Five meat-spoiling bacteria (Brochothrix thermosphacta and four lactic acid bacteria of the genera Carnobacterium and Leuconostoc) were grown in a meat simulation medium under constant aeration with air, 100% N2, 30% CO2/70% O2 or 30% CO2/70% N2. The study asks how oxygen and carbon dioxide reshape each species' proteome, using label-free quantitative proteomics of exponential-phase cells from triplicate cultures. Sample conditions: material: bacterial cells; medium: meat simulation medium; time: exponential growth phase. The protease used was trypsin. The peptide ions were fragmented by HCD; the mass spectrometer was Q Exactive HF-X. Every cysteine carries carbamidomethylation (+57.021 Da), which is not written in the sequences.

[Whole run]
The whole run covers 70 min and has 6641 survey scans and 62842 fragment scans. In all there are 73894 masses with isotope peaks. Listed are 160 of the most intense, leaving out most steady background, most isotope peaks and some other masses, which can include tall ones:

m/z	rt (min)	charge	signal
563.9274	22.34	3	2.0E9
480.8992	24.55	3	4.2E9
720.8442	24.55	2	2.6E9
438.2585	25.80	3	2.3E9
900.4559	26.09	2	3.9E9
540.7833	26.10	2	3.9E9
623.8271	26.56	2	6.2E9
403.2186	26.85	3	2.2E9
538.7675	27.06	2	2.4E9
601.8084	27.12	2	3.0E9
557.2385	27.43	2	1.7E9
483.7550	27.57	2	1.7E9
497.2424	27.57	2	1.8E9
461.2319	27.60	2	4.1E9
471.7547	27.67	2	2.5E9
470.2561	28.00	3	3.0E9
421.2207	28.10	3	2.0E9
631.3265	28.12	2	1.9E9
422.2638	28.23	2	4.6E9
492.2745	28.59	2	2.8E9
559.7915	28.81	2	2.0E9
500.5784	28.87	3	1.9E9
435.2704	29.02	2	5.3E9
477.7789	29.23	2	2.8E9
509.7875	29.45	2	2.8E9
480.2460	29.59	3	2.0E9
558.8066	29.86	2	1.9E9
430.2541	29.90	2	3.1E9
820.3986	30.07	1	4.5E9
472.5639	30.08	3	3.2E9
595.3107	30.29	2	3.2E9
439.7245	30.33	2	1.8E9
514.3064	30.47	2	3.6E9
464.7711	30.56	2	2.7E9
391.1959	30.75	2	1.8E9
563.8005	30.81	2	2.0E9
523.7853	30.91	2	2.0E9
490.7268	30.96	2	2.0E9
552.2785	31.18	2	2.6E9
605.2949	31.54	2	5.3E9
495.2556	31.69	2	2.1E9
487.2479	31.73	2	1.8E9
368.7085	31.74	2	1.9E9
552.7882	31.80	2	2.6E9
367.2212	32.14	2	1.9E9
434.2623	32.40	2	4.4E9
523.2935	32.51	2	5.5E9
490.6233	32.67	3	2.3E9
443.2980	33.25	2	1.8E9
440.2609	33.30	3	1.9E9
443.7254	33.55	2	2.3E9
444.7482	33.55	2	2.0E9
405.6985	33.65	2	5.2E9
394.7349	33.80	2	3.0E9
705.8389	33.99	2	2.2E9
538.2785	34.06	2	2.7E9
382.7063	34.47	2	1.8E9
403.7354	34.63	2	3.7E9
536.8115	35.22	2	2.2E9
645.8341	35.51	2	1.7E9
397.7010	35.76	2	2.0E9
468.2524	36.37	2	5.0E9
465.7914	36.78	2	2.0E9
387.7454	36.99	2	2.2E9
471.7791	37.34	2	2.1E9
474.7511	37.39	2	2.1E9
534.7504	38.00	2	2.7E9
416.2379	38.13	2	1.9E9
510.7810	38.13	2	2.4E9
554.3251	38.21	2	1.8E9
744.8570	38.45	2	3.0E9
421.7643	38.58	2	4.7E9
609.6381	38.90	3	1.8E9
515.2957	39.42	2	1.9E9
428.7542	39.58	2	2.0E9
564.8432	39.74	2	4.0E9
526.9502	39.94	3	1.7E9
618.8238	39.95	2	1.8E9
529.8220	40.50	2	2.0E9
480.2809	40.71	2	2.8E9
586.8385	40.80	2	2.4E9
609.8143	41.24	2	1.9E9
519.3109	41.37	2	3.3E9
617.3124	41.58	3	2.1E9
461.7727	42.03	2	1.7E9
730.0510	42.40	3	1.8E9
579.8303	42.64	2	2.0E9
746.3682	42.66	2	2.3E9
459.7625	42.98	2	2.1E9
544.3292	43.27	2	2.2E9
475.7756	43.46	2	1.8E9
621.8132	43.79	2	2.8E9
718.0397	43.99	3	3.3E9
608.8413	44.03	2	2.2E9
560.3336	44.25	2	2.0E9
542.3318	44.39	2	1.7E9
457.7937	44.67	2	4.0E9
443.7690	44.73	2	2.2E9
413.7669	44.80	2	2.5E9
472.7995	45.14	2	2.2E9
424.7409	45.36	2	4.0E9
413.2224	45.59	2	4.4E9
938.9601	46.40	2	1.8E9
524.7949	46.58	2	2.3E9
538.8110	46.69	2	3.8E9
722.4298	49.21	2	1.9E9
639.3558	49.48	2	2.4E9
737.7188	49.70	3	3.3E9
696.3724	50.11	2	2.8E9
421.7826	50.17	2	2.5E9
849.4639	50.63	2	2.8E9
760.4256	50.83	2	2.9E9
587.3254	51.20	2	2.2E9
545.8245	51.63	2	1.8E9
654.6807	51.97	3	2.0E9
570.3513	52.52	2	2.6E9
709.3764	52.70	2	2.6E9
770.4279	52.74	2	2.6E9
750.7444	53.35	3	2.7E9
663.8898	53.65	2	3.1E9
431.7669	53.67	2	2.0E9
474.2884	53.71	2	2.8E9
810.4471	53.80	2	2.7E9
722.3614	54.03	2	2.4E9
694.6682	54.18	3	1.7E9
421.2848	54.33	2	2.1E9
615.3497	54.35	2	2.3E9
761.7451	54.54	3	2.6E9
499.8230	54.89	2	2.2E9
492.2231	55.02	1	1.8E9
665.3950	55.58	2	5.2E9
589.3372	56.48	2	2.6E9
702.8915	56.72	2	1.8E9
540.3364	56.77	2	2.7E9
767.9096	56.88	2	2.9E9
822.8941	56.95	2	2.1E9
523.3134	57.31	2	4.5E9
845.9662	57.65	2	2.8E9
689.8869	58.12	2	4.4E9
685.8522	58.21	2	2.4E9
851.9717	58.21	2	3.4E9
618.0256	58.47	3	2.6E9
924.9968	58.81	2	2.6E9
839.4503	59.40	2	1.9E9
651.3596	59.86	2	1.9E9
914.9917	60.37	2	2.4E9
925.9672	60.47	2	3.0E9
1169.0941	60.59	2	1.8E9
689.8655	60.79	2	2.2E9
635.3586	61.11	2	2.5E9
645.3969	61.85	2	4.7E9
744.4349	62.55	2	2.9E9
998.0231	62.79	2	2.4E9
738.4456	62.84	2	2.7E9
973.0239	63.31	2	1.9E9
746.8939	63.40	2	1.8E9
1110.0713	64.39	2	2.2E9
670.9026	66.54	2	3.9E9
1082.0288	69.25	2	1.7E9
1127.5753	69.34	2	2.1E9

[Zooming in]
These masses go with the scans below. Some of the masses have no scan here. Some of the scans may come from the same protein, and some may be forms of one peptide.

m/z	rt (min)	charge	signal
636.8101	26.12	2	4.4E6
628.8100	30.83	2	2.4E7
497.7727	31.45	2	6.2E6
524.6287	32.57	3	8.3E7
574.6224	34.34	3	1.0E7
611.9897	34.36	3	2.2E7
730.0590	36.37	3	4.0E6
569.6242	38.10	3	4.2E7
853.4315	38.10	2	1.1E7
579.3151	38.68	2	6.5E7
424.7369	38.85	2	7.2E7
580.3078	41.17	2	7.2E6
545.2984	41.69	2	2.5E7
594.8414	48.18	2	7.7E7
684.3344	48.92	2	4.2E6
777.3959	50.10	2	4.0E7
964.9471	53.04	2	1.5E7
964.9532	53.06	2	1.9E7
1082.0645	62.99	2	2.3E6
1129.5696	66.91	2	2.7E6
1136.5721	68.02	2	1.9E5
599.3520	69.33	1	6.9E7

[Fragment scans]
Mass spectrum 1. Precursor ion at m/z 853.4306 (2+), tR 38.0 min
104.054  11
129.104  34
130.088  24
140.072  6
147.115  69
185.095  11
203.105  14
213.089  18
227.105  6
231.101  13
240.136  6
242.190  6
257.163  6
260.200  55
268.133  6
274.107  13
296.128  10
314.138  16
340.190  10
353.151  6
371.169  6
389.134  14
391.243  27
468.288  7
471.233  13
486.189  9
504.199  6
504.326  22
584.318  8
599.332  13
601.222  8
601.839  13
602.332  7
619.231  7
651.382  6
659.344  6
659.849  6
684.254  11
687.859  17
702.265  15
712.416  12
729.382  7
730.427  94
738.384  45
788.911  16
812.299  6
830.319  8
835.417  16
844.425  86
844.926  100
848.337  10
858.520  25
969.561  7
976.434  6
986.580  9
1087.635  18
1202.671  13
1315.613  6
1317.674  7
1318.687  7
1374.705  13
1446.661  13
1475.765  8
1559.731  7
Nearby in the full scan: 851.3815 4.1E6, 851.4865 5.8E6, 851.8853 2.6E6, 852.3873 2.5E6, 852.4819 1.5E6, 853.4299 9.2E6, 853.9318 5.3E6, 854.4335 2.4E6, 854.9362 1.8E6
Ion assignments:
| m/z | ion |
|---|---|
| 147.115 | y(1) +K |
| 260.200 | y(2) +I |
| 391.243 | y(3) +M |
| 504.326 | y(4) +L |
| 730.427 | y(6) +PE |
| 858.520 | y(7) +K |
| 986.580 | y(8) +Q |
| 1087.635 | y(9) +T |
| 1202.671 | y(10) +D |
| 601.839 | y(10)²⁺ |
| 1317.674 | y(11) +D |
| 659.344 | y(11)²⁺ |
| 1374.705 | y(12) +G |
| 687.859 | y(12)²⁺ |
| 1475.765 | y(13) +T |
| 738.384 | y(13)²⁺ |
| 788.911 | y(14)²⁺ +T |
| 231.101 | b(2) +ET |
| 504.199 | b(5) +TGD |
| 619.231 | b(6) +D |
| 848.337 | b(8) +TQ |
| 976.434 | b(9) +K |
| 1315.613 | b(12) +PEL |
| 1446.661 | b(13) +M |
| 1559.731 | b(14) +I |
| 129.104 | y(1)-H2O |
| 130.088 | y(1)-NH3 |
| 242.190 | y(2)-H2O |
| 712.416 | y(6)-H2O |
| 969.561 | y(8)-NH3 |
| 729.382 | y(13)-H2O²⁺ |
| 213.089 | b(2)-H2O |
| 314.138 | b(3)-H2O |
| 486.189 | b(5)-H2O |
| 601.222 | b(6)-H2O |
| 702.265 | b(7)-H2O |
| 830.319 | b(8)-H2O |
| 203.105 | a(2) |
| 844.425 | p-H2O²⁺ |
| 844.926 | p-NH3²⁺ |
| 227.105 | int. PE |
| 257.163 | int. QK |
| 274.107 | int. TGD |
| 340.190 | int. PEL |
| 389.134 | int. TGDD |
| 468.288 | int. KPEL |
| 471.233 | int. PELM |
| 584.318 | int. PELMI |
| 104.054 | M immonium |
| 659.849 | y(11)²⁺ iso1 |
| 1318.687 | y(11) iso1 |
ID: ETTGDDTQKPELMIK - 99%
Source protein: DUF1456 family protein (RAK27_14875, A0AAW9K6V1)

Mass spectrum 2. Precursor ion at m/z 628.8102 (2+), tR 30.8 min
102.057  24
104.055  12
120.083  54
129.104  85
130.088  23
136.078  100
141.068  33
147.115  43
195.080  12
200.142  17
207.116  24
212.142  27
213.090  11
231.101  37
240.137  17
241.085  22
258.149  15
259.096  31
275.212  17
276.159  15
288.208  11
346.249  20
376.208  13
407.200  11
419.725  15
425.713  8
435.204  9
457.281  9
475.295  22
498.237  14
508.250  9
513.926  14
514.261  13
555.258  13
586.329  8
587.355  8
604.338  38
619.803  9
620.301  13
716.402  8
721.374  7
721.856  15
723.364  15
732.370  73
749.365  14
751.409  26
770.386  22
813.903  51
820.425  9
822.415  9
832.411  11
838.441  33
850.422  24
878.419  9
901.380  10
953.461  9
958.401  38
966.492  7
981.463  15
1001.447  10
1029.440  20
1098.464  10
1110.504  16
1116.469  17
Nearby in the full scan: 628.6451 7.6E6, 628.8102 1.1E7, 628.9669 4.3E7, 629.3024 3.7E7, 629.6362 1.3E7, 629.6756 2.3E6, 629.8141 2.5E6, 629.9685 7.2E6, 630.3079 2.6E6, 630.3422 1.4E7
Ion assignments:
| m/z | ion |
|---|---|
| 147.115 | y(1) +K |
| 276.159 | y(2) +E |
| 407.200 | y(3) +M |
| 508.250 | y(4) +T |
| 822.415 | y(8) |
| 435.204 | b(3) +RYD |
| 749.365 | b(7) |
| 850.422 | b(8) +T |
| 425.713 | b(8)²⁺ |
| 981.463 | b(9) +M |
| 1110.504 | b(10) +E |
| 129.104 | y(1)-H2O |
| 130.088 | y(1)-NH3 |
| 258.149 | y(2)-H2O |
| 832.411 | b(8)-H2O |
| 721.374 | a(7) |
| 953.461 | a(9) |
| 619.803 | p-H2O²⁺ |
| 620.301 | p-NH3²⁺ |
| 102.057 | E immonium |
| 104.055 | M immonium |
| 136.078 | Y immonium |
ID: RYDGSGITMEK - 99%
Source protein: ParA family protein (RAK27_18570, A0AAW9K8Z1)
Probable second peptide in the scan: EEYPREDGASFEEAKK, charge 3, m/z 628.97; its peaks: b(2) 259.096, y(2) 275.212, y(3) 346.249, y(4) 475.295, y(5) 604.338, y(6) 751.409, y(7) 838.441

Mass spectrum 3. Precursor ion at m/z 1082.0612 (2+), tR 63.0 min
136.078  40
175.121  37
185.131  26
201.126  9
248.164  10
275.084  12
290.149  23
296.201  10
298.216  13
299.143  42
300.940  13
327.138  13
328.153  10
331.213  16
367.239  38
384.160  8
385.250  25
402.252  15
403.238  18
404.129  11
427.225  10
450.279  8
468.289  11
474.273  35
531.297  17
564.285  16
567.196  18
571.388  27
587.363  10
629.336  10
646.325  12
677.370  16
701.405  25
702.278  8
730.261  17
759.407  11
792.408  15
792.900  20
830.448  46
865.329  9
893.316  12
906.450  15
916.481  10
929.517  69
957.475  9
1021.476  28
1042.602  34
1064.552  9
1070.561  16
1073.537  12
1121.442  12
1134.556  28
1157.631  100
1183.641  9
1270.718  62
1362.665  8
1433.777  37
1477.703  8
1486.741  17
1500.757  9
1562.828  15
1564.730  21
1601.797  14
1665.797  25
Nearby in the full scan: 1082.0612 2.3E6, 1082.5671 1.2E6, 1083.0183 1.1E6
Ion assignments:
| m/z | ion |
|---|---|
| 175.121 | y(1) +R |
| 331.213 | y(3) +GV |
| 402.252 | y(4) +A |
| 531.297 | y(5) +E |
| 646.325 | y(6) +D |
| 759.407 | y(7) +L |
| 906.450 | y(8) +M[Oxidation] |
| 1021.476 | y(9) +D |
| 1134.556 | y(10) +L |
| 1362.665 | y(12) +DI |
| 1477.703 | y(13) +D |
| 1564.730 | y(14) +S |
| 1665.797 | y(15) +T |
| 185.131 | b(2) +IA |
| 298.216 | b(3) +L |
| 385.250 | b(4) +S |
| 916.481 | b(9) |
| 957.475 | y(9)-CH4SO |
| 1070.561 | y(10)-CH4SO |
| 1183.641 | y(11)-CH4SO |
| 1601.797 | y(15)-CH4SO |
| 367.239 | b(4)-H2O |
| 1073.537 | p-NH3²⁺ |
ID: IALSLTSDDILDM[Oxidation]LDEAGVR - 99%
Source protein: DUF1456 family protein (RAK27_14875, A0AAW9K6V1)
Probable second peptide in the scan: YYGGCEYIDIVENLAIDR, charge 2, m/z 1082.02; its peaks: y(2) 290.149, b(2) 327.138, b(3) 384.160, y(3) 403.238, y(4) 474.273, y(5) 587.363, y(6) 701.405, b(6) 730.261, y(7) 830.448, y(8) 929.517, y(9) 1042.602, b(9) 1121.442, y(10) 1157.631, y(11) 1270.718, y(12) 1433.777, y(13) 1562.828

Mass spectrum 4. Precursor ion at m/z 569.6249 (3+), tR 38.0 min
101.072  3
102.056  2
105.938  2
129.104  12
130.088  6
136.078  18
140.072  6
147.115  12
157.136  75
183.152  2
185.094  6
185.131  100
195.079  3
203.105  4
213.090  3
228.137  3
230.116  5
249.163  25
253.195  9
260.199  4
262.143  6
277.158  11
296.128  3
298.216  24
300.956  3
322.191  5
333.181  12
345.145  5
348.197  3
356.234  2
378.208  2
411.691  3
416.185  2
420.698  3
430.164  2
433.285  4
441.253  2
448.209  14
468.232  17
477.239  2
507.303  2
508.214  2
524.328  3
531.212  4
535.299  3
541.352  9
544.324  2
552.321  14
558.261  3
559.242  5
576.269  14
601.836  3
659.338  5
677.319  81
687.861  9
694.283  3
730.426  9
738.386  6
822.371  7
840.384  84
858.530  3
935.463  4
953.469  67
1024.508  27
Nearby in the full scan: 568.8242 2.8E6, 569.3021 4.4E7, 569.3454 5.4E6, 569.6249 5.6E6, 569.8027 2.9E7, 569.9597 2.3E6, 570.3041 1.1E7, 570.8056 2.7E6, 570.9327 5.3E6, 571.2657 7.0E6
Ion assignments:
| m/z | ion |
|---|---|
| 147.115 | y(1) +K |
| 260.199 | y(2) +I |
| 730.426 | y(6) |
| 858.530 | y(7) +K |
| 544.324 | y(9)²⁺ +TQ |
| 601.836 | y(10)²⁺ +D |
| 659.338 | y(11)²⁺ +D |
| 687.861 | y(12)²⁺ +G |
| 738.386 | y(13)²⁺ +T |
| 129.104 | y(1)-H2O |
| 130.088 | y(1)-NH3 |
| 213.090 | b(2)-H2O |
| 102.056 | a(1) |
| 203.105 | a(2) |
| 101.072 | Q immonium |
ID: ETTGDDTQKPELMIK as its M+1 isotope - 90%
Source protein: DUF1456 family protein (RAK27_14875, A0AAW9K6V1)

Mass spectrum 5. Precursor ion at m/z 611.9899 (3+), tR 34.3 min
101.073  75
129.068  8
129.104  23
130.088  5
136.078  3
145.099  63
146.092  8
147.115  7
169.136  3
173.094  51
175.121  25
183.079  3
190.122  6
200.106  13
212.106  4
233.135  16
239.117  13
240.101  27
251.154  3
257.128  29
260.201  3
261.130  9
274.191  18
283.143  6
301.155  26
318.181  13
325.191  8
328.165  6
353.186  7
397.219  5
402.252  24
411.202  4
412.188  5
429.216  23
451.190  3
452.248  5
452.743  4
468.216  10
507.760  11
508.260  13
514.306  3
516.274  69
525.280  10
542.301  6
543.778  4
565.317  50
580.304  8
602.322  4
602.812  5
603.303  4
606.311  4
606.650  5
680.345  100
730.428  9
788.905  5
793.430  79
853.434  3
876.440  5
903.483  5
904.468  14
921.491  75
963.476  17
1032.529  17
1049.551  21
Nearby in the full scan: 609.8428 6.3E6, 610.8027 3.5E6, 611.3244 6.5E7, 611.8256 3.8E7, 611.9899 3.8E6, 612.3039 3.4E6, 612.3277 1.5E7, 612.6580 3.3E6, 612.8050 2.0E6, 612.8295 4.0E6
Relative to scan 1, this peptide measures about 128.10 Da heavier. Recurring here: that scan's y(1), y(2), y(6) and y(14)²⁺.
Ion assignments:
| m/z | ion |
|---|---|
| 147.115 | y(1) +K |
| 260.201 | y(2) +I |
| 730.428 | y(6) |
| 788.905 | y(14)²⁺ |
| 853.434 | y(15)²⁺ +E |
| 129.104 | y(1)-H2O |
| 130.088 | y(1)-NH3 |
| 606.311 | p-NH3³⁺ |
| 101.073 | Q immonium |
| 606.650 | p-NH3³⁺ iso1 |
ID: KETTGDDTQKPELMIK - 75%; something unlisted - 25%
Source protein: DUF1456 family protein (RAK27_14875, A0AAW9K6V1), if the peptide is right

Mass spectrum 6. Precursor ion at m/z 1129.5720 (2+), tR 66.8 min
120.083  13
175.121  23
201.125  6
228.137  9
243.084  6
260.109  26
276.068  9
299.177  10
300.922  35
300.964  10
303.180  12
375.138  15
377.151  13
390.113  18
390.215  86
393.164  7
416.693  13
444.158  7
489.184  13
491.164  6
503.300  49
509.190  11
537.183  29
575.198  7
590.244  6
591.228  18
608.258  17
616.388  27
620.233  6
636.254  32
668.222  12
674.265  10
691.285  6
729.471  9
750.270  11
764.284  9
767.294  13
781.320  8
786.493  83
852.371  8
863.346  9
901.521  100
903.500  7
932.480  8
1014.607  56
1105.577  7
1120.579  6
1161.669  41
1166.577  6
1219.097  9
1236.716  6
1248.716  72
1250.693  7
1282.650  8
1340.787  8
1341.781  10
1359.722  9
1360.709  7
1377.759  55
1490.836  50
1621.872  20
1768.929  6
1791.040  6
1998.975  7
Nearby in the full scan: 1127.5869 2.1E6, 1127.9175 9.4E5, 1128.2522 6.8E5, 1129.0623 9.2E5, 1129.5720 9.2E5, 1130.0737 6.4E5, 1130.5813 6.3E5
Ion assignments:
| m/z | ion |
|---|---|
| 175.121 | y(1) +R |
| 303.180 | y(2) +Q |
| 390.215 | y(3) +S |
| 503.300 | y(4) +I |
| 616.388 | y(5) +I |
| 729.471 | y(6) +L |
| 786.493 | y(7) +G |
| 901.521 | y(8) +N[Deamidated] |
| 1014.607 | y(9) +L |
| 1161.669 | y(10) +F |
| 1248.716 | y(11) +S |
| 1377.759 | y(12) +E |
| 1490.836 | y(13) +L |
| 1621.872 | y(14) +M |
| 260.109 | b(2) +VC |
| 375.138 | b(3) +D |
| 489.184 | b(4) +N |
| 636.254 | b(5) +F |
| 767.294 | b(6) +M |
| 750.270 | b(6)-NH3 |
| 863.346 | b(7)-NH3 |
| 608.258 | a(5) |
| 201.125 | int. IS |
| 276.068 | int. CD |
| 377.151 | int. DNF |
| 390.113 | int. CDN |
| 393.164 | int. NFM |
| 537.183 | int. CDNF |
| 120.083 | F immonium |
ID: VCDNFMLESFLN[Deamidated]GLIISQR as its M+1 isotope - 90%
Source protein: DUF1456 family protein (RAK27_14875, A0AAW9K6V1)

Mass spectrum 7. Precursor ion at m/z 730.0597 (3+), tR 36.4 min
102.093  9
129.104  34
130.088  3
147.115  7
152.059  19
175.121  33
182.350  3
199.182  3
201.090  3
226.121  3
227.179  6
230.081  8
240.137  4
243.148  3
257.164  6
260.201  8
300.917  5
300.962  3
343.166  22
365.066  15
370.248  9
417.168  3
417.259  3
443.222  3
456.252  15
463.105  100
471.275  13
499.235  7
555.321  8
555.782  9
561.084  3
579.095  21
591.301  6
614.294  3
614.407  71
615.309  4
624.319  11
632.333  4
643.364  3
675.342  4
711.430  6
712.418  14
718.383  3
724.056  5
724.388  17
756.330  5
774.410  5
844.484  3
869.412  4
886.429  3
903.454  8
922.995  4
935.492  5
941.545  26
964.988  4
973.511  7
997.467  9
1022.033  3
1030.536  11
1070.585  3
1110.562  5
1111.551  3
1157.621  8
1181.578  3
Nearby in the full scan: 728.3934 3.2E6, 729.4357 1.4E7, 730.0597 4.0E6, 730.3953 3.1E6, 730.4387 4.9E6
Ion assignments:
| m/z | ion |
|---|---|
| 147.115 | y(1) +K |
| 260.201 | y(2) +L |
| 632.333 | y(5) +NEE |
| 844.484 | y(7) +IV |
| 941.545 | y(8) +P |
| 471.275 | y(8)²⁺ |
| 1070.585 | y(9) +E |
| 1157.621 | y(10) +S |
| 643.364 | y(11)²⁺ +K |
| 922.995 | y(16)²⁺ |
| 973.511 | y(17)²⁺ +T |
| 1030.536 | y(18)²⁺ +N |
| 243.148 | b(2) +KN |
| 675.342 | b(6) |
| 774.410 | b(7) +V |
| 903.454 | b(8) +E |
| 624.319 | b(11)²⁺ +KSE |
| 964.988 | b(17)²⁺ |
| 129.104 | y(1)-H2O |
| 130.088 | y(1)-NH3 |
| 615.309 | y(5)-NH3 |
| 1022.033 | y(18)-NH3²⁺ |
| 226.121 | b(2)-NH3 |
| 886.429 | b(8)-NH3 |
| 443.222 | b(8)-H2O²⁺ |
| 724.056 | p-H2O³⁺ |
| 724.388 | p-NH3³⁺ |
| 343.166 | int. VNE |
| 456.252 | int. IVNE |
ID: KNTTTEVEKSEPIVNEELK - 99%
Source protein: DUF1456 family protein (RAK27_14875, A0AAW9K6V1)

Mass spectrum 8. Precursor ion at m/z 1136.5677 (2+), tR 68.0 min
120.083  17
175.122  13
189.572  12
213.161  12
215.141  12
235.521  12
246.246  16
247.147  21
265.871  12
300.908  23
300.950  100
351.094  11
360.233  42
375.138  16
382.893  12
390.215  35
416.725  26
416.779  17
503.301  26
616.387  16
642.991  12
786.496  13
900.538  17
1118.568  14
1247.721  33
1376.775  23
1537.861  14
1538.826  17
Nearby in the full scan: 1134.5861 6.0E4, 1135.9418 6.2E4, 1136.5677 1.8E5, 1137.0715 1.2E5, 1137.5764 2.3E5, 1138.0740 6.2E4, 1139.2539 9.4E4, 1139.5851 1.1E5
Ion assignments:
| m/z | ion |
|---|---|
| 175.122 | y(1) +R |
| 390.215 | y(3) +SQ |
| 503.301 | y(4) +I |
| 616.387 | y(5) +I |
| 786.496 | y(7) +GL |
| 900.538 | y(8) +N |
| 1247.721 | y(11) +SFL |
| 1376.775 | y(12) +E |
| 375.138 | b(3) +VCD |
| 120.083 | F immonium |
ID: VCDNFM[Oxidation]LESFLNGLIISQR - 90%
Source protein: DUF1456 family protein (RAK27_14875, A0AAW9K6V1)

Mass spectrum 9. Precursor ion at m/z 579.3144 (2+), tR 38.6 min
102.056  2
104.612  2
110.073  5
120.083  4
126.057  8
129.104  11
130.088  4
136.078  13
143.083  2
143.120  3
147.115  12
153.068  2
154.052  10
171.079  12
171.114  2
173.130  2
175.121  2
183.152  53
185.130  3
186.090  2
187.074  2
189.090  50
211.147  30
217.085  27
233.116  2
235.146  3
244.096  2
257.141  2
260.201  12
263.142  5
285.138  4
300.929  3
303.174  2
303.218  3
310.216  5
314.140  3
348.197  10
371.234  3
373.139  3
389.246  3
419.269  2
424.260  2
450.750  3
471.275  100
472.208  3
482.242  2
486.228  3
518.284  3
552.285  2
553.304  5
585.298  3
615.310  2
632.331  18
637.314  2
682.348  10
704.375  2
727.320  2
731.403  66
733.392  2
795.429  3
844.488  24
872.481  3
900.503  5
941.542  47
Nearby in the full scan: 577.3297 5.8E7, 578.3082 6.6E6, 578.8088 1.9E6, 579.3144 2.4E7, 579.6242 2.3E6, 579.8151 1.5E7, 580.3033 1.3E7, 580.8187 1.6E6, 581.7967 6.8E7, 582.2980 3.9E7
Compared with scan 7, this peptide measures about 1030.54 Da lighter. Recurring here: scan 7's y(1), y(2), y(5), y(7), y(8) and y(8)²⁺.
Ion assignments:
| m/z | ion |
|---|---|
| 147.115 | y(1) +K |
| 260.201 | y(2) +L |
| 389.246 | y(3) +E |
| 518.284 | y(4) +E |
| 632.331 | y(5) +N |
| 731.403 | y(6) +V |
| 844.488 | y(7) +I |
| 941.542 | y(8) +P |
| 471.275 | y(8)²⁺ |
| 217.085 | b(2) +SE |
| 314.140 | b(3) +P |
| 129.104 | y(1)-H2O |
| 130.088 | y(1)-NH3 |
| 371.234 | y(3)-H2O |
| 615.310 | y(5)-NH3 |
| 189.090 | a(2) |
| 183.152 | int. PI-CO |
| 211.147 | int. PI |
| 244.096 | int. NE |
| 310.216 | int. PIV |
| 373.139 | int. NEE |
| 424.260 | int. PIVN |
| 472.208 | int. VNEE |
| 486.228 | int. NEEL |
| 553.304 | int. PIVNE |
| 682.348 | int. PIVNEE |
| 102.056 | E immonium |
ID: SEPIVNEELK - 99%
Source protein: DUF1456 family protein (RAK27_14875, A0AAW9K6V1)

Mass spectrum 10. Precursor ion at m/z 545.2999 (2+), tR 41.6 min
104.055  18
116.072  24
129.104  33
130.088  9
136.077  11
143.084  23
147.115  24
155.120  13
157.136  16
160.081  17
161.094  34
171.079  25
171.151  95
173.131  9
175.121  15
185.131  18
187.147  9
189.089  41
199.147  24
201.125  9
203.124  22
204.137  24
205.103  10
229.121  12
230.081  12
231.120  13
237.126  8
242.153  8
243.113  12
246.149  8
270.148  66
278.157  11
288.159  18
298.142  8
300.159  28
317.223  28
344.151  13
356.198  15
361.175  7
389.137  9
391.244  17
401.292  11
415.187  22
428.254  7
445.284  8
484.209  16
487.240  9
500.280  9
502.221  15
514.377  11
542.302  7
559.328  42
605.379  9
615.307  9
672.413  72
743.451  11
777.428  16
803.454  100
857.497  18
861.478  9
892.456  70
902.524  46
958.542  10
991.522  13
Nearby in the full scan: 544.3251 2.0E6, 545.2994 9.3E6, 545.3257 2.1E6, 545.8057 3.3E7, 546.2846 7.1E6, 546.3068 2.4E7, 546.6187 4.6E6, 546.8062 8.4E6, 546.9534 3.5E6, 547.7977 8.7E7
Ion assignments:
| m/z | ion |
|---|---|
| 175.121 | y(1) +R |
| 401.292 | y(3) +LI |
| 514.377 | y(4) +I |
| 743.451 | y(6) +ND |
| 857.497 | y(7) +N |
| 958.542 | y(8) +T |
| 205.103 | a(2) |
| 104.055 | M immonium |
ID: MTNNDILIR - 90%
Source protein: DUF1456 family protein (RAK27_14875, A0AAW9K6V1)

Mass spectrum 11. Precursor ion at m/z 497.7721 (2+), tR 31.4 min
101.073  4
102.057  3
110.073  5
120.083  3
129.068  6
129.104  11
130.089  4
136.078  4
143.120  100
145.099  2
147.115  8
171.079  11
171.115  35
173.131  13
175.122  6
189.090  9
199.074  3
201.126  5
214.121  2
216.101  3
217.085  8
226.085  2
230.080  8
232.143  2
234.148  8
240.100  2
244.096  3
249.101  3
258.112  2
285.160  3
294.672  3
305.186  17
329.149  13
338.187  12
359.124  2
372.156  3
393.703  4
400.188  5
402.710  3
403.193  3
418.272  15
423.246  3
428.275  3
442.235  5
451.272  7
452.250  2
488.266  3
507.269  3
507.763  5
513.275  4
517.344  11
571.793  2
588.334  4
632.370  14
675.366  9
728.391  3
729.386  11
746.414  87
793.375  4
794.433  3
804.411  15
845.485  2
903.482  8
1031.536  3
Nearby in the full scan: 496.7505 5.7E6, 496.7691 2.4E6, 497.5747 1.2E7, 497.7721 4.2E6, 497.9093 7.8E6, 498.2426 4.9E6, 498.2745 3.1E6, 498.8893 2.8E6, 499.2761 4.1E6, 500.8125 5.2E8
Ion assignments:
| m/z | ion |
|---|---|
| 147.115 | y(1) +K |
| 305.186 | y(3) +TG |
| 418.272 | y(4) +L |
| 794.433 | y(7) +TQF |
| 130.089 | y(1)-NH3 |
| 201.126 | y(4)-NH3²⁺ |
| 102.057 | a(1) |
| 120.083 | F immonium |
ID: EATQFLTGK - 40%; something unlisted - 60%
Source protein: Peptidoglycan hydrolase (MX635_05485, A0AAW8RA21), if the peptide is right

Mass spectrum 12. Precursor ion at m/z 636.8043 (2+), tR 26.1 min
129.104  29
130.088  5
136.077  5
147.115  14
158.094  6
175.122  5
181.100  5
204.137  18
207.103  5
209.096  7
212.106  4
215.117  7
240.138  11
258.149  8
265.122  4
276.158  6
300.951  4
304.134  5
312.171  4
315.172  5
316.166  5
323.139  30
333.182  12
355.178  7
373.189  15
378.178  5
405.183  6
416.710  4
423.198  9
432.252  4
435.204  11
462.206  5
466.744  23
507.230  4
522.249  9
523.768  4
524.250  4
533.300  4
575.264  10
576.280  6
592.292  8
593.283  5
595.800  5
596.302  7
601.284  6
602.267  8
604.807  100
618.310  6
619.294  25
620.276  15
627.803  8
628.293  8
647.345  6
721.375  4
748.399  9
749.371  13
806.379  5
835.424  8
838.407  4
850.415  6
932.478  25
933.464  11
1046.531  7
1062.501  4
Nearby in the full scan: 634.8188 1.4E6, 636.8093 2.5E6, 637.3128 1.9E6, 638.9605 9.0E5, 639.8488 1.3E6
Against scan 2, this peptide measures about 15.99 Da heavier. Shared peaks include that scan's b(3), b(7), b(8), y(1) and y(2). Shifted by that mass: that scan's y(3) to 423.198, y(4) to 524.250, y(8) to 838.407.
Ion assignments:
| m/z | ion |
|---|---|
| 147.115 | y(1) +K |
| 276.158 | y(2) +E |
| 423.198 | y(3) +M[Oxidation] |
| 524.250 | y(4) +T |
| 838.407 | y(8) |
| 435.204 | b(3) +RYD |
| 749.371 | b(7) |
| 850.415 | b(8) +T |
| 129.104 | y(1)-H2O |
| 130.088 | y(1)-NH3 |
| 258.149 | y(2)-H2O |
| 405.183 | y(3)-H2O |
| 416.710 | b(8)-H2O²⁺ |
| 1062.501 | b(10)-CH4SO |
| 721.375 | a(7) |
| 604.807 | p-CH4SO²⁺ |
| 627.803 | p-H2O²⁺ |
| 628.293 | p-NH3²⁺ |
| 136.077 | Y immonium |
ID: RYDGSGITM[Oxidation]EK - 99%
Source protein: ParA family protein (RAK27_18570, A0AAW9K8Z1)

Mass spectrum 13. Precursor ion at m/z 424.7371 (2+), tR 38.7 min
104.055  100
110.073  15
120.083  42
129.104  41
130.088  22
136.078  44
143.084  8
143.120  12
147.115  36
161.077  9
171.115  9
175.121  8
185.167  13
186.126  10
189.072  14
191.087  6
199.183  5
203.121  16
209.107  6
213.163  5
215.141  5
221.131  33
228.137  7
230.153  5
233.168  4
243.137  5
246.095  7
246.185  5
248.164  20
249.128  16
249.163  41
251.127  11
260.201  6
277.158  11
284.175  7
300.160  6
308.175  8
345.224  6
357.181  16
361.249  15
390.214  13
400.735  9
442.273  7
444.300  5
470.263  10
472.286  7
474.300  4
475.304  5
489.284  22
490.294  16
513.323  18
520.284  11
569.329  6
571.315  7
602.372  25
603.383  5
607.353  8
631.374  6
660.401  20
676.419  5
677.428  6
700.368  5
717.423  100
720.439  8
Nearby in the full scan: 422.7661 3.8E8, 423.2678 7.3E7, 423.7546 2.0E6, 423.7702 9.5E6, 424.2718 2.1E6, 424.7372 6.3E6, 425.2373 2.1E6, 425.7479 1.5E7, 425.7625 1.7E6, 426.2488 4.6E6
Ion assignments:
| m/z | ion |
|---|---|
| 147.115 | y(1) +K |
| 248.164 | y(2) +T |
| 361.249 | y(3) +L |
| 490.294 | y(4) +E |
| 603.383 | y(5) +I |
| 660.401 | y(6) +G |
| 717.423 | y(7) +G |
| 189.072 | b(2) +MG |
| 246.095 | b(3) +G |
| 129.104 | y(1)-H2O |
| 130.088 | y(1)-NH3 |
| 230.153 | y(2)-H2O |
| 472.286 | y(4)-H2O |
| 161.077 | a(2) |
| 228.137 | int. GGI |
| 300.160 | int. GIE |
| 357.181 | int. GGIE |
| 104.055 | M immonium |
ID: MGGIELTK - 99%
Source protein: DUF1456 family protein (RAK27_14875, A0AAW9K6V1)

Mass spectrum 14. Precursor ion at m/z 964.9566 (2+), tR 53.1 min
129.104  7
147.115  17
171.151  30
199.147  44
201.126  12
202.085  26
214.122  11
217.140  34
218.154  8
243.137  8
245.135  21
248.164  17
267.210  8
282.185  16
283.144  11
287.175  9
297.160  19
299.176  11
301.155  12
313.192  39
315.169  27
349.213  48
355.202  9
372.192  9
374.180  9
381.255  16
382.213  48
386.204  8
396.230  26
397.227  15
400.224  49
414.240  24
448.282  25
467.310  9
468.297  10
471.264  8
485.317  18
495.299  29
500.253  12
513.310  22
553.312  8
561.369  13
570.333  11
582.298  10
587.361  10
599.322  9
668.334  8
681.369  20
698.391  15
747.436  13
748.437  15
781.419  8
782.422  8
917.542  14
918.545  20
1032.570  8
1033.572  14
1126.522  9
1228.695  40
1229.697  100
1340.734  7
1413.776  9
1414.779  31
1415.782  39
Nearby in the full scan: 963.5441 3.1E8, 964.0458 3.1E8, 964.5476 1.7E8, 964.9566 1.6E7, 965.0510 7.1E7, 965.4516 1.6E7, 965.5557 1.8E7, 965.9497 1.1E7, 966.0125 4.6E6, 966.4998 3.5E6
Ion assignments:
| m/z | ion |
|---|---|
| 147.115 | y(1) +K |
| 218.154 | y(2) +A |
| 1126.522 | y(9) |
| 245.135 | b(2) +ML |
| 374.180 | b(3) +E |
| 129.104 | y(1)-H2O |
| 201.126 | y(2)-NH3 |
| 217.140 | a(2) |
ID: MLESGDAVDQEMYELAK - 50%; something unlisted - 50%
Source protein: ParA family protein (RAK27_18570, A0AAW9K8Z1), if the peptide is right

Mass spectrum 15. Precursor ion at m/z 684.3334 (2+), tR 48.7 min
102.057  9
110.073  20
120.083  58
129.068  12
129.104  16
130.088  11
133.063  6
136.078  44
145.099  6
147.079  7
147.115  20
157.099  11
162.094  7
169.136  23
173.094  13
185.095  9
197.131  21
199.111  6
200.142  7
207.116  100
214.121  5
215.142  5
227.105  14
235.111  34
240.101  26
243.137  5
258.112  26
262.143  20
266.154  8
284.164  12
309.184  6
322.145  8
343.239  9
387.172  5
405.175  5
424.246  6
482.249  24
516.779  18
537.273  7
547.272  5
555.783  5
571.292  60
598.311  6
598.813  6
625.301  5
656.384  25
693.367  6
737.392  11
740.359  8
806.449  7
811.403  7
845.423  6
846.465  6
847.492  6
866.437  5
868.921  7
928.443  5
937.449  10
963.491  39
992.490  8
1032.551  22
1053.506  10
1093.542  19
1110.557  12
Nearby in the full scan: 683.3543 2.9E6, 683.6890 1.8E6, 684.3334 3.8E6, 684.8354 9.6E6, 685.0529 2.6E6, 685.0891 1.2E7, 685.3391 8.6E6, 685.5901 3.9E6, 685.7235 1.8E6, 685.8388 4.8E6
Ion assignments:
| m/z | ion |
|---|---|
| 147.115 | y(1) +K |
| 537.273 | y(4) +DQF |
| 737.392 | y(6) +SI |
| 866.437 | y(7) +E |
| 963.491 | y(8) +P |
| 482.249 | y(8)²⁺ |
| 1110.557 | y(9) +F |
| 555.783 | y(9)²⁺ |
| 258.112 | b(2) +EQ |
| 129.104 | y(1)-H2O |
| 130.088 | y(1)-NH3 |
| 1093.542 | y(9)-NH3 |
| 547.272 | y(9)-NH3²⁺ |
| 240.101 | b(2)-H2O |
| 387.172 | b(3)-H2O |
| 102.057 | a(1) |
| 120.083 | F immonium |
ID: EQFPESIDQFK - 90%
Source protein: ParA family protein (RAK27_18570, A0AAW9K8Z1)

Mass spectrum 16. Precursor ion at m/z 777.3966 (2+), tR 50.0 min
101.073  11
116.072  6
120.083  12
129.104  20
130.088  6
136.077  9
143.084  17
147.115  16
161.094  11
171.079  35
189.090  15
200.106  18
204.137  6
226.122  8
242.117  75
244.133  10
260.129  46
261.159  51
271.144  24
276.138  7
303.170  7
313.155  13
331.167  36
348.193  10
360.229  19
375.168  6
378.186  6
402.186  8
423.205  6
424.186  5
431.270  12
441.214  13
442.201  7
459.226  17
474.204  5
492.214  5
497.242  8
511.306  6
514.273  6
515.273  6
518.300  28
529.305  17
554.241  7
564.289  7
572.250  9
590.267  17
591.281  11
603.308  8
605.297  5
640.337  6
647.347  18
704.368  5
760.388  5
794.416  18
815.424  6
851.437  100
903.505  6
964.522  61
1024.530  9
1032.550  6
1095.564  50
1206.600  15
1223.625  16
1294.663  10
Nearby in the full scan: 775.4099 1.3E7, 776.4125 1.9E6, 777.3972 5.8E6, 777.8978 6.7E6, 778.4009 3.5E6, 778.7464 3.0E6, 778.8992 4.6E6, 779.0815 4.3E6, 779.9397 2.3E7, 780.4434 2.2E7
Ion assignments:
| m/z | ion |
|---|---|
| 147.115 | y(1) +K |
| 261.159 | y(2) +N |
| 360.229 | y(3) +V |
| 431.270 | y(4) +A |
| 518.300 | y(5) +S |
| 647.347 | y(6) +E |
| 794.416 | y(7) +F |
| 851.437 | y(8) +G |
| 964.522 | y(9) +L |
| 1095.564 | y(10) +M |
| 1223.625 | y(11) +Q |
| 1294.663 | y(12) +A |
| 189.090 | b(2) +ST |
| 260.129 | b(3) +A |
| 331.167 | b(4) +A |
| 459.226 | b(5) +Q |
| 590.267 | b(6) +M |
| 129.104 | y(1)-H2O |
| 130.088 | y(1)-NH3 |
| 244.133 | y(2)-NH3 |
| 1206.600 | y(11)-NH3 |
| 603.308 | y(11)-H2O²⁺ |
| 171.079 | b(2)-H2O |
| 242.117 | b(3)-H2O |
| 313.155 | b(4)-H2O |
| 441.214 | b(5)-H2O |
| 442.201 | b(5)-NH3 |
| 161.094 | a(2) |
| 303.170 | a(4) |
| 143.084 | int. AA |
| 200.106 | int. AQ |
| 271.144 | int. AAQ |
| 402.186 | int. AAQM |
| 101.073 | Q immonium |
| 120.083 | F immonium |
ID: STAAQMLGFESAVNK - 99%
Source protein: ParA family protein (RAK27_18570, A0AAW9K8Z1)

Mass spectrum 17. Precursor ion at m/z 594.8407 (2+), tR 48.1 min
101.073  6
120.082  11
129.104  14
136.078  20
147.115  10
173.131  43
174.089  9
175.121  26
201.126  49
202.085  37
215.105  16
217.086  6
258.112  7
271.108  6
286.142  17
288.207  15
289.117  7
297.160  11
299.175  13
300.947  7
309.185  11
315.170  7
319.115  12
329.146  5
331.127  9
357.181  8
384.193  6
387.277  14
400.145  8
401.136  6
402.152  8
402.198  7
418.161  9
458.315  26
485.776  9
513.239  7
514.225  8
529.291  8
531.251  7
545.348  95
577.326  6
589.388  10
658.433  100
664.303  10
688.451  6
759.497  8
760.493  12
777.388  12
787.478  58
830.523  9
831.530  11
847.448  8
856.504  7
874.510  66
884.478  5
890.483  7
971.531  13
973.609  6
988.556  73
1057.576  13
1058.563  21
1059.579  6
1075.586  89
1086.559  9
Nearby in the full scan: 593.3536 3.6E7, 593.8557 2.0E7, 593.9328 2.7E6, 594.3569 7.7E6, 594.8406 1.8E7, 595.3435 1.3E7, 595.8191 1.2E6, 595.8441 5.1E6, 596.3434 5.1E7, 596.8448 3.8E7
Ion assignments:
| m/z | ion |
|---|---|
| 175.121 | y(1) +R |
| 288.207 | y(2) +L |
| 387.277 | y(3) +V |
| 458.315 | y(4) +A |
| 545.348 | y(5) +S |
| 658.433 | y(6) +L |
| 787.478 | y(7) +E |
| 874.510 | y(8) +S |
| 988.556 | y(9) +N |
| 1075.586 | y(10) +S |
| 201.126 | b(2) +IS |
| 315.170 | b(3) +N |
| 531.251 | b(5) +SE |
| 856.504 | y(8)-H2O |
| 971.531 | y(9)-NH3 |
| 485.776 | y(9)-H2O²⁺ |
| 1057.576 | y(10)-H2O |
| 1058.563 | y(10)-NH3 |
| 529.291 | y(10)-H2O²⁺ |
| 297.160 | b(3)-H2O |
| 384.193 | b(4)-H2O |
| 513.239 | b(5)-H2O |
| 514.225 | b(5)-NH3 |
| 173.131 | a(2) |
| 174.089 | int. SN-CO |
| 202.085 | int. SN |
| 217.086 | int. SE |
| 271.108 | int. SNS-H2O |
| 289.117 | int. SNS |
| 331.127 | int. NSE |
| 418.161 | int. SNSE |
ID: ISNSELSAVLR - 98%
Source protein: DUF1456 family protein (RAK27_14875, A0AAW9K6V1)
Probable second peptide in the scan: IGQLIADAMEK, charge 2, m/z 594.83; its peaks: y(1) 147.115, b(3) 299.175, y(6) 664.303, y(7) 777.388, y(8) 890.483

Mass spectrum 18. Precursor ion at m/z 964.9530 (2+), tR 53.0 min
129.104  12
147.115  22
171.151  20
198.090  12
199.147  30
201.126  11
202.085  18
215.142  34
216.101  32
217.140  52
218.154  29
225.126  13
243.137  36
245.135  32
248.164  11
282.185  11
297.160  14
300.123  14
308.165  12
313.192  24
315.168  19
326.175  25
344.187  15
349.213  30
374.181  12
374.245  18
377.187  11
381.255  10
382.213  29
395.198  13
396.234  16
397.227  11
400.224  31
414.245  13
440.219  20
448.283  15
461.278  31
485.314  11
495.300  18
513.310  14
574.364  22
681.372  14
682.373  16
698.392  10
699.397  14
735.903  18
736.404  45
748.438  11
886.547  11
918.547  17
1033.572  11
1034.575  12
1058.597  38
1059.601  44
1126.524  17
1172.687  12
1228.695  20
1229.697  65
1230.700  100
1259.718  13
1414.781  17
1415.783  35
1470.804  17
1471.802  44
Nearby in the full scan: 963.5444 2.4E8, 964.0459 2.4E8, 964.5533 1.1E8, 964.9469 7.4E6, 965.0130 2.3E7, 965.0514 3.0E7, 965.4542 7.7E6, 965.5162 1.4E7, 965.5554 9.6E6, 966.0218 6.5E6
Ion assignments:
| m/z | ion |
|---|---|
| 147.115 | y(1) +K |
| 218.154 | y(2) +A |
| 1126.524 | y(9) |
| 245.135 | b(2) +ML |
| 374.181 | b(3) +E |
| 129.104 | y(1)-H2O |
| 201.126 | y(2)-NH3 |
| 217.140 | a(2) |
ID: MLESGDAVDQEMYELAK - 60%; something unlisted - 40%
Source protein: ParA family protein (RAK27_18570, A0AAW9K8Z1), if the peptide is right

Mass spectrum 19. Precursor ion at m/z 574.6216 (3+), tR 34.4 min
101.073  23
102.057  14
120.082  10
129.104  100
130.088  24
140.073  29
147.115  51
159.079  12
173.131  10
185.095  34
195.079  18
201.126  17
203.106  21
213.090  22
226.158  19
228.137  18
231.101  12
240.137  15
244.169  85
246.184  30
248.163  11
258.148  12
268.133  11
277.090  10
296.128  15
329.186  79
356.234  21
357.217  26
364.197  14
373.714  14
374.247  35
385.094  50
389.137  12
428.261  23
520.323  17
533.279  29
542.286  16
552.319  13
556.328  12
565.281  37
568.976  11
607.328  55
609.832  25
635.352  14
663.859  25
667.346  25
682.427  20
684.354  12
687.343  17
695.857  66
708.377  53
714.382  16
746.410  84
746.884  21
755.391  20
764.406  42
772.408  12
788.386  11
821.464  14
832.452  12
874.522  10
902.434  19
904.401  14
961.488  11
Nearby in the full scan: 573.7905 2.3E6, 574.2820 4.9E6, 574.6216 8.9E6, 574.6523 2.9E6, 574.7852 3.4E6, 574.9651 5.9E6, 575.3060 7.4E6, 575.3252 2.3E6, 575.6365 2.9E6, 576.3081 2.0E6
Against scan 1, this peptide measures about 16.00 Da heavier. Recurring here: scan 1's b(2) and y(1). Shifted by that mass, divided by the ion's charge: scan 1's y(4) to 520.323, y(7) to 874.522, y(10)²⁺ to 609.832, y(11)²⁺ to 667.346, y(12)²⁺ to 695.857.
Ion assignments:
| m/z | ion |
|---|---|
| 147.115 | y(1) +K |
| 520.323 | y(4) +LM[Oxidation]I |
| 373.714 | y(6)²⁺ +PE |
| 874.522 | y(7) +K |
| 552.319 | y(9)²⁺ +TQ |
| 609.832 | y(10)²⁺ +D |
| 667.346 | y(11)²⁺ +D |
| 695.857 | y(12)²⁺ +G |
| 231.101 | b(2) +ET |
| 129.104 | y(1)-H2O |
| 130.088 | y(1)-NH3 |
| 682.427 | y(6)-CH4SO |
| 663.859 | y(12)-CH4SO²⁺ |
| 687.343 | y(12)-NH3²⁺ |
| 788.386 | y(14)-NH3²⁺ |
| 213.090 | b(2)-H2O |
| 102.057 | a(1) |
| 203.106 | a(2) |
| 389.137 | int. TGDD |
| 101.073 | Q immonium |
ID: ETTGDDTQKPELM[Oxidation]IK - 99%
Source protein: DUF1456 family protein (RAK27_14875, A0AAW9K6V1)
Probable second peptide in the scan: KVEDTNTNLTGFQQK, charge 3, m/z 574.97; its peaks: b(3) 357.217, y(5) 607.328, y(6) 708.377, y(7) 821.464, b(8) 902.434

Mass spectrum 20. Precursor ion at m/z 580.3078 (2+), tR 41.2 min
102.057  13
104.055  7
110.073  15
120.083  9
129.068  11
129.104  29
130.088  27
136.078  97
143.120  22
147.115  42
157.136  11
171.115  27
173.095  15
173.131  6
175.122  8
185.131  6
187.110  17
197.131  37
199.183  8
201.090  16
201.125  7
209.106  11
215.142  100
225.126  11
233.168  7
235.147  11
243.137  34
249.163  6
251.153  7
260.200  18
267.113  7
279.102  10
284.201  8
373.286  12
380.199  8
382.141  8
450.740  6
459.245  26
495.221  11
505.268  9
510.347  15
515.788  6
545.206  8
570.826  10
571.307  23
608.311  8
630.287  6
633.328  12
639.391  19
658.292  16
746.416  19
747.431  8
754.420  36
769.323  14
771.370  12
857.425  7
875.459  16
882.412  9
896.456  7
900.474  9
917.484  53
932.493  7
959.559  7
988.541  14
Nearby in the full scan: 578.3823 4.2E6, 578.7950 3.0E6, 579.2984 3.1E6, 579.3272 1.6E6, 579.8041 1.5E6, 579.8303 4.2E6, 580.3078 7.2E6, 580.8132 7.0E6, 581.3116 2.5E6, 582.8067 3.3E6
Ion assignments:
| m/z | ion |
|---|---|
| 147.115 | y(1) +K |
| 260.200 | y(2) +L |
| 373.286 | y(3) +L |
| 510.347 | y(4) +H |
| 639.391 | y(5) +E |
| 754.420 | y(6) +D |
| 917.484 | y(7) +Y |
| 459.245 | y(7)²⁺ |
| 515.788 | y(8)²⁺ +L |
| 243.137 | b(2) +EL |
| 129.104 | y(1)-H2O |
| 130.088 | y(1)-NH3 |
| 225.126 | b(2)-H2O |
| 769.323 | b(6)-H2O |
| 882.412 | b(7)-H2O |
| 102.057 | a(1) |
| 215.142 | a(2) |
| 571.307 | p-H2O²⁺ |
| 251.153 | int. HL |
| 267.113 | int. EH |
| 279.102 | int. YD |
| 380.199 | int. EHL |
| 382.141 | int. DEH |
| 545.206 | int. YDEH |
| 110.073 | H immonium |
| 136.078 | Y immonium |
ID: ELYDEHLLK - 90%
Source protein: ParA family protein (RAK27_18570, A0AAW9K8Z1)
Probable second peptide in the scan: VALEIQADATK, charge 2, m/z 579.83; its peaks: b(2) 171.115, b(3) 284.201, y(5) 505.268, y(6) 633.328, y(7) 746.416, y(8) 875.459, y(9) 988.541

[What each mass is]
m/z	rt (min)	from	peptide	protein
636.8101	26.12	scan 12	RYDGSGITM[Oxidation]EK	ParA family protein (A0AAW9K8Z1)
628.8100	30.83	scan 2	RYDGSGITMEK	ParA family protein (A0AAW9K8Z1)
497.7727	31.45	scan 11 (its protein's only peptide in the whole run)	EATQFLTGK (only a guess)	Peptidoglycan hydrolase (A0AAW8RA21), if the peptide is right (rests on one peptide)
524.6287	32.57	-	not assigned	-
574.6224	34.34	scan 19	ETTGDDTQKPELM[Oxidation]IK	DUF1456 family protein (A0AAW9K6V1)
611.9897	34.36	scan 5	KETTGDDTQKPELMIK (uncertain)	DUF1456 family protein (A0AAW9K6V1), if the peptide is right
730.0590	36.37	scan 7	KNTTTEVEKSEPIVNEELK	DUF1456 family protein (A0AAW9K6V1)
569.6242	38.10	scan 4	ETTGDDTQKPELMIK as its M+1 isotope	DUF1456 family protein (A0AAW9K6V1)
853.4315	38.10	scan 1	ETTGDDTQKPELMIK	DUF1456 family protein (A0AAW9K6V1)
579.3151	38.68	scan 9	SEPIVNEELK	DUF1456 family protein (A0AAW9K6V1)
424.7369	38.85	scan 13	MGGIELTK	DUF1456 family protein (A0AAW9K6V1)
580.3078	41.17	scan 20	ELYDEHLLK	ParA family protein (A0AAW9K8Z1)
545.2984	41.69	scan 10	MTNNDILIR	DUF1456 family protein (A0AAW9K6V1)
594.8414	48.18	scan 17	ISNSELSAVLR	DUF1456 family protein (A0AAW9K6V1)
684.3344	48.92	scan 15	EQFPESIDQFK	ParA family protein (A0AAW9K8Z1)
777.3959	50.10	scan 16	STAAQMLGFESAVNK	ParA family protein (A0AAW9K8Z1)
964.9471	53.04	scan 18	MLESGDAVDQEMYELAK (uncertain)	ParA family protein (A0AAW9K8Z1), if the peptide is right
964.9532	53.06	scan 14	MLESGDAVDQEMYELAK (uncertain)	ParA family protein (A0AAW9K8Z1), if the peptide is right
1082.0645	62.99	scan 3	IALSLTSDDILDM[Oxidation]LDEAGVR	DUF1456 family protein (A0AAW9K6V1)
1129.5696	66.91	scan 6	VCDNFMLESFLN[Deamidated]GLIISQR as its M+1 isotope	DUF1456 family protein (A0AAW9K6V1)
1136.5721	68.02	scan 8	VCDNFM[Oxidation]LESFLNGLIISQR	DUF1456 family protein (A0AAW9K6V1)
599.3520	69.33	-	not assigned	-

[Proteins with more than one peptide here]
- Scans 1, 3, 4, 6, 7, 8, 9, 10, 13, 17 and 19: 8 peptides of DUF1456 family protein (RAK27_14875, A0AAW9K6V1). These scans cover residues 1-9, 27-34, 46-83, 87-101 and 116-146 of its 174 residues. Scan 5 may belong here too.
- Scans 2, 12, 15, 16 and 20: 4 peptides of ParA family protein (RAK27_18570, A0AAW9K8Z1). These scans cover residues 19-33, 116-126, 222-230 and 241-251 of its 285 residues. Scans 14 and 18 may belong here too.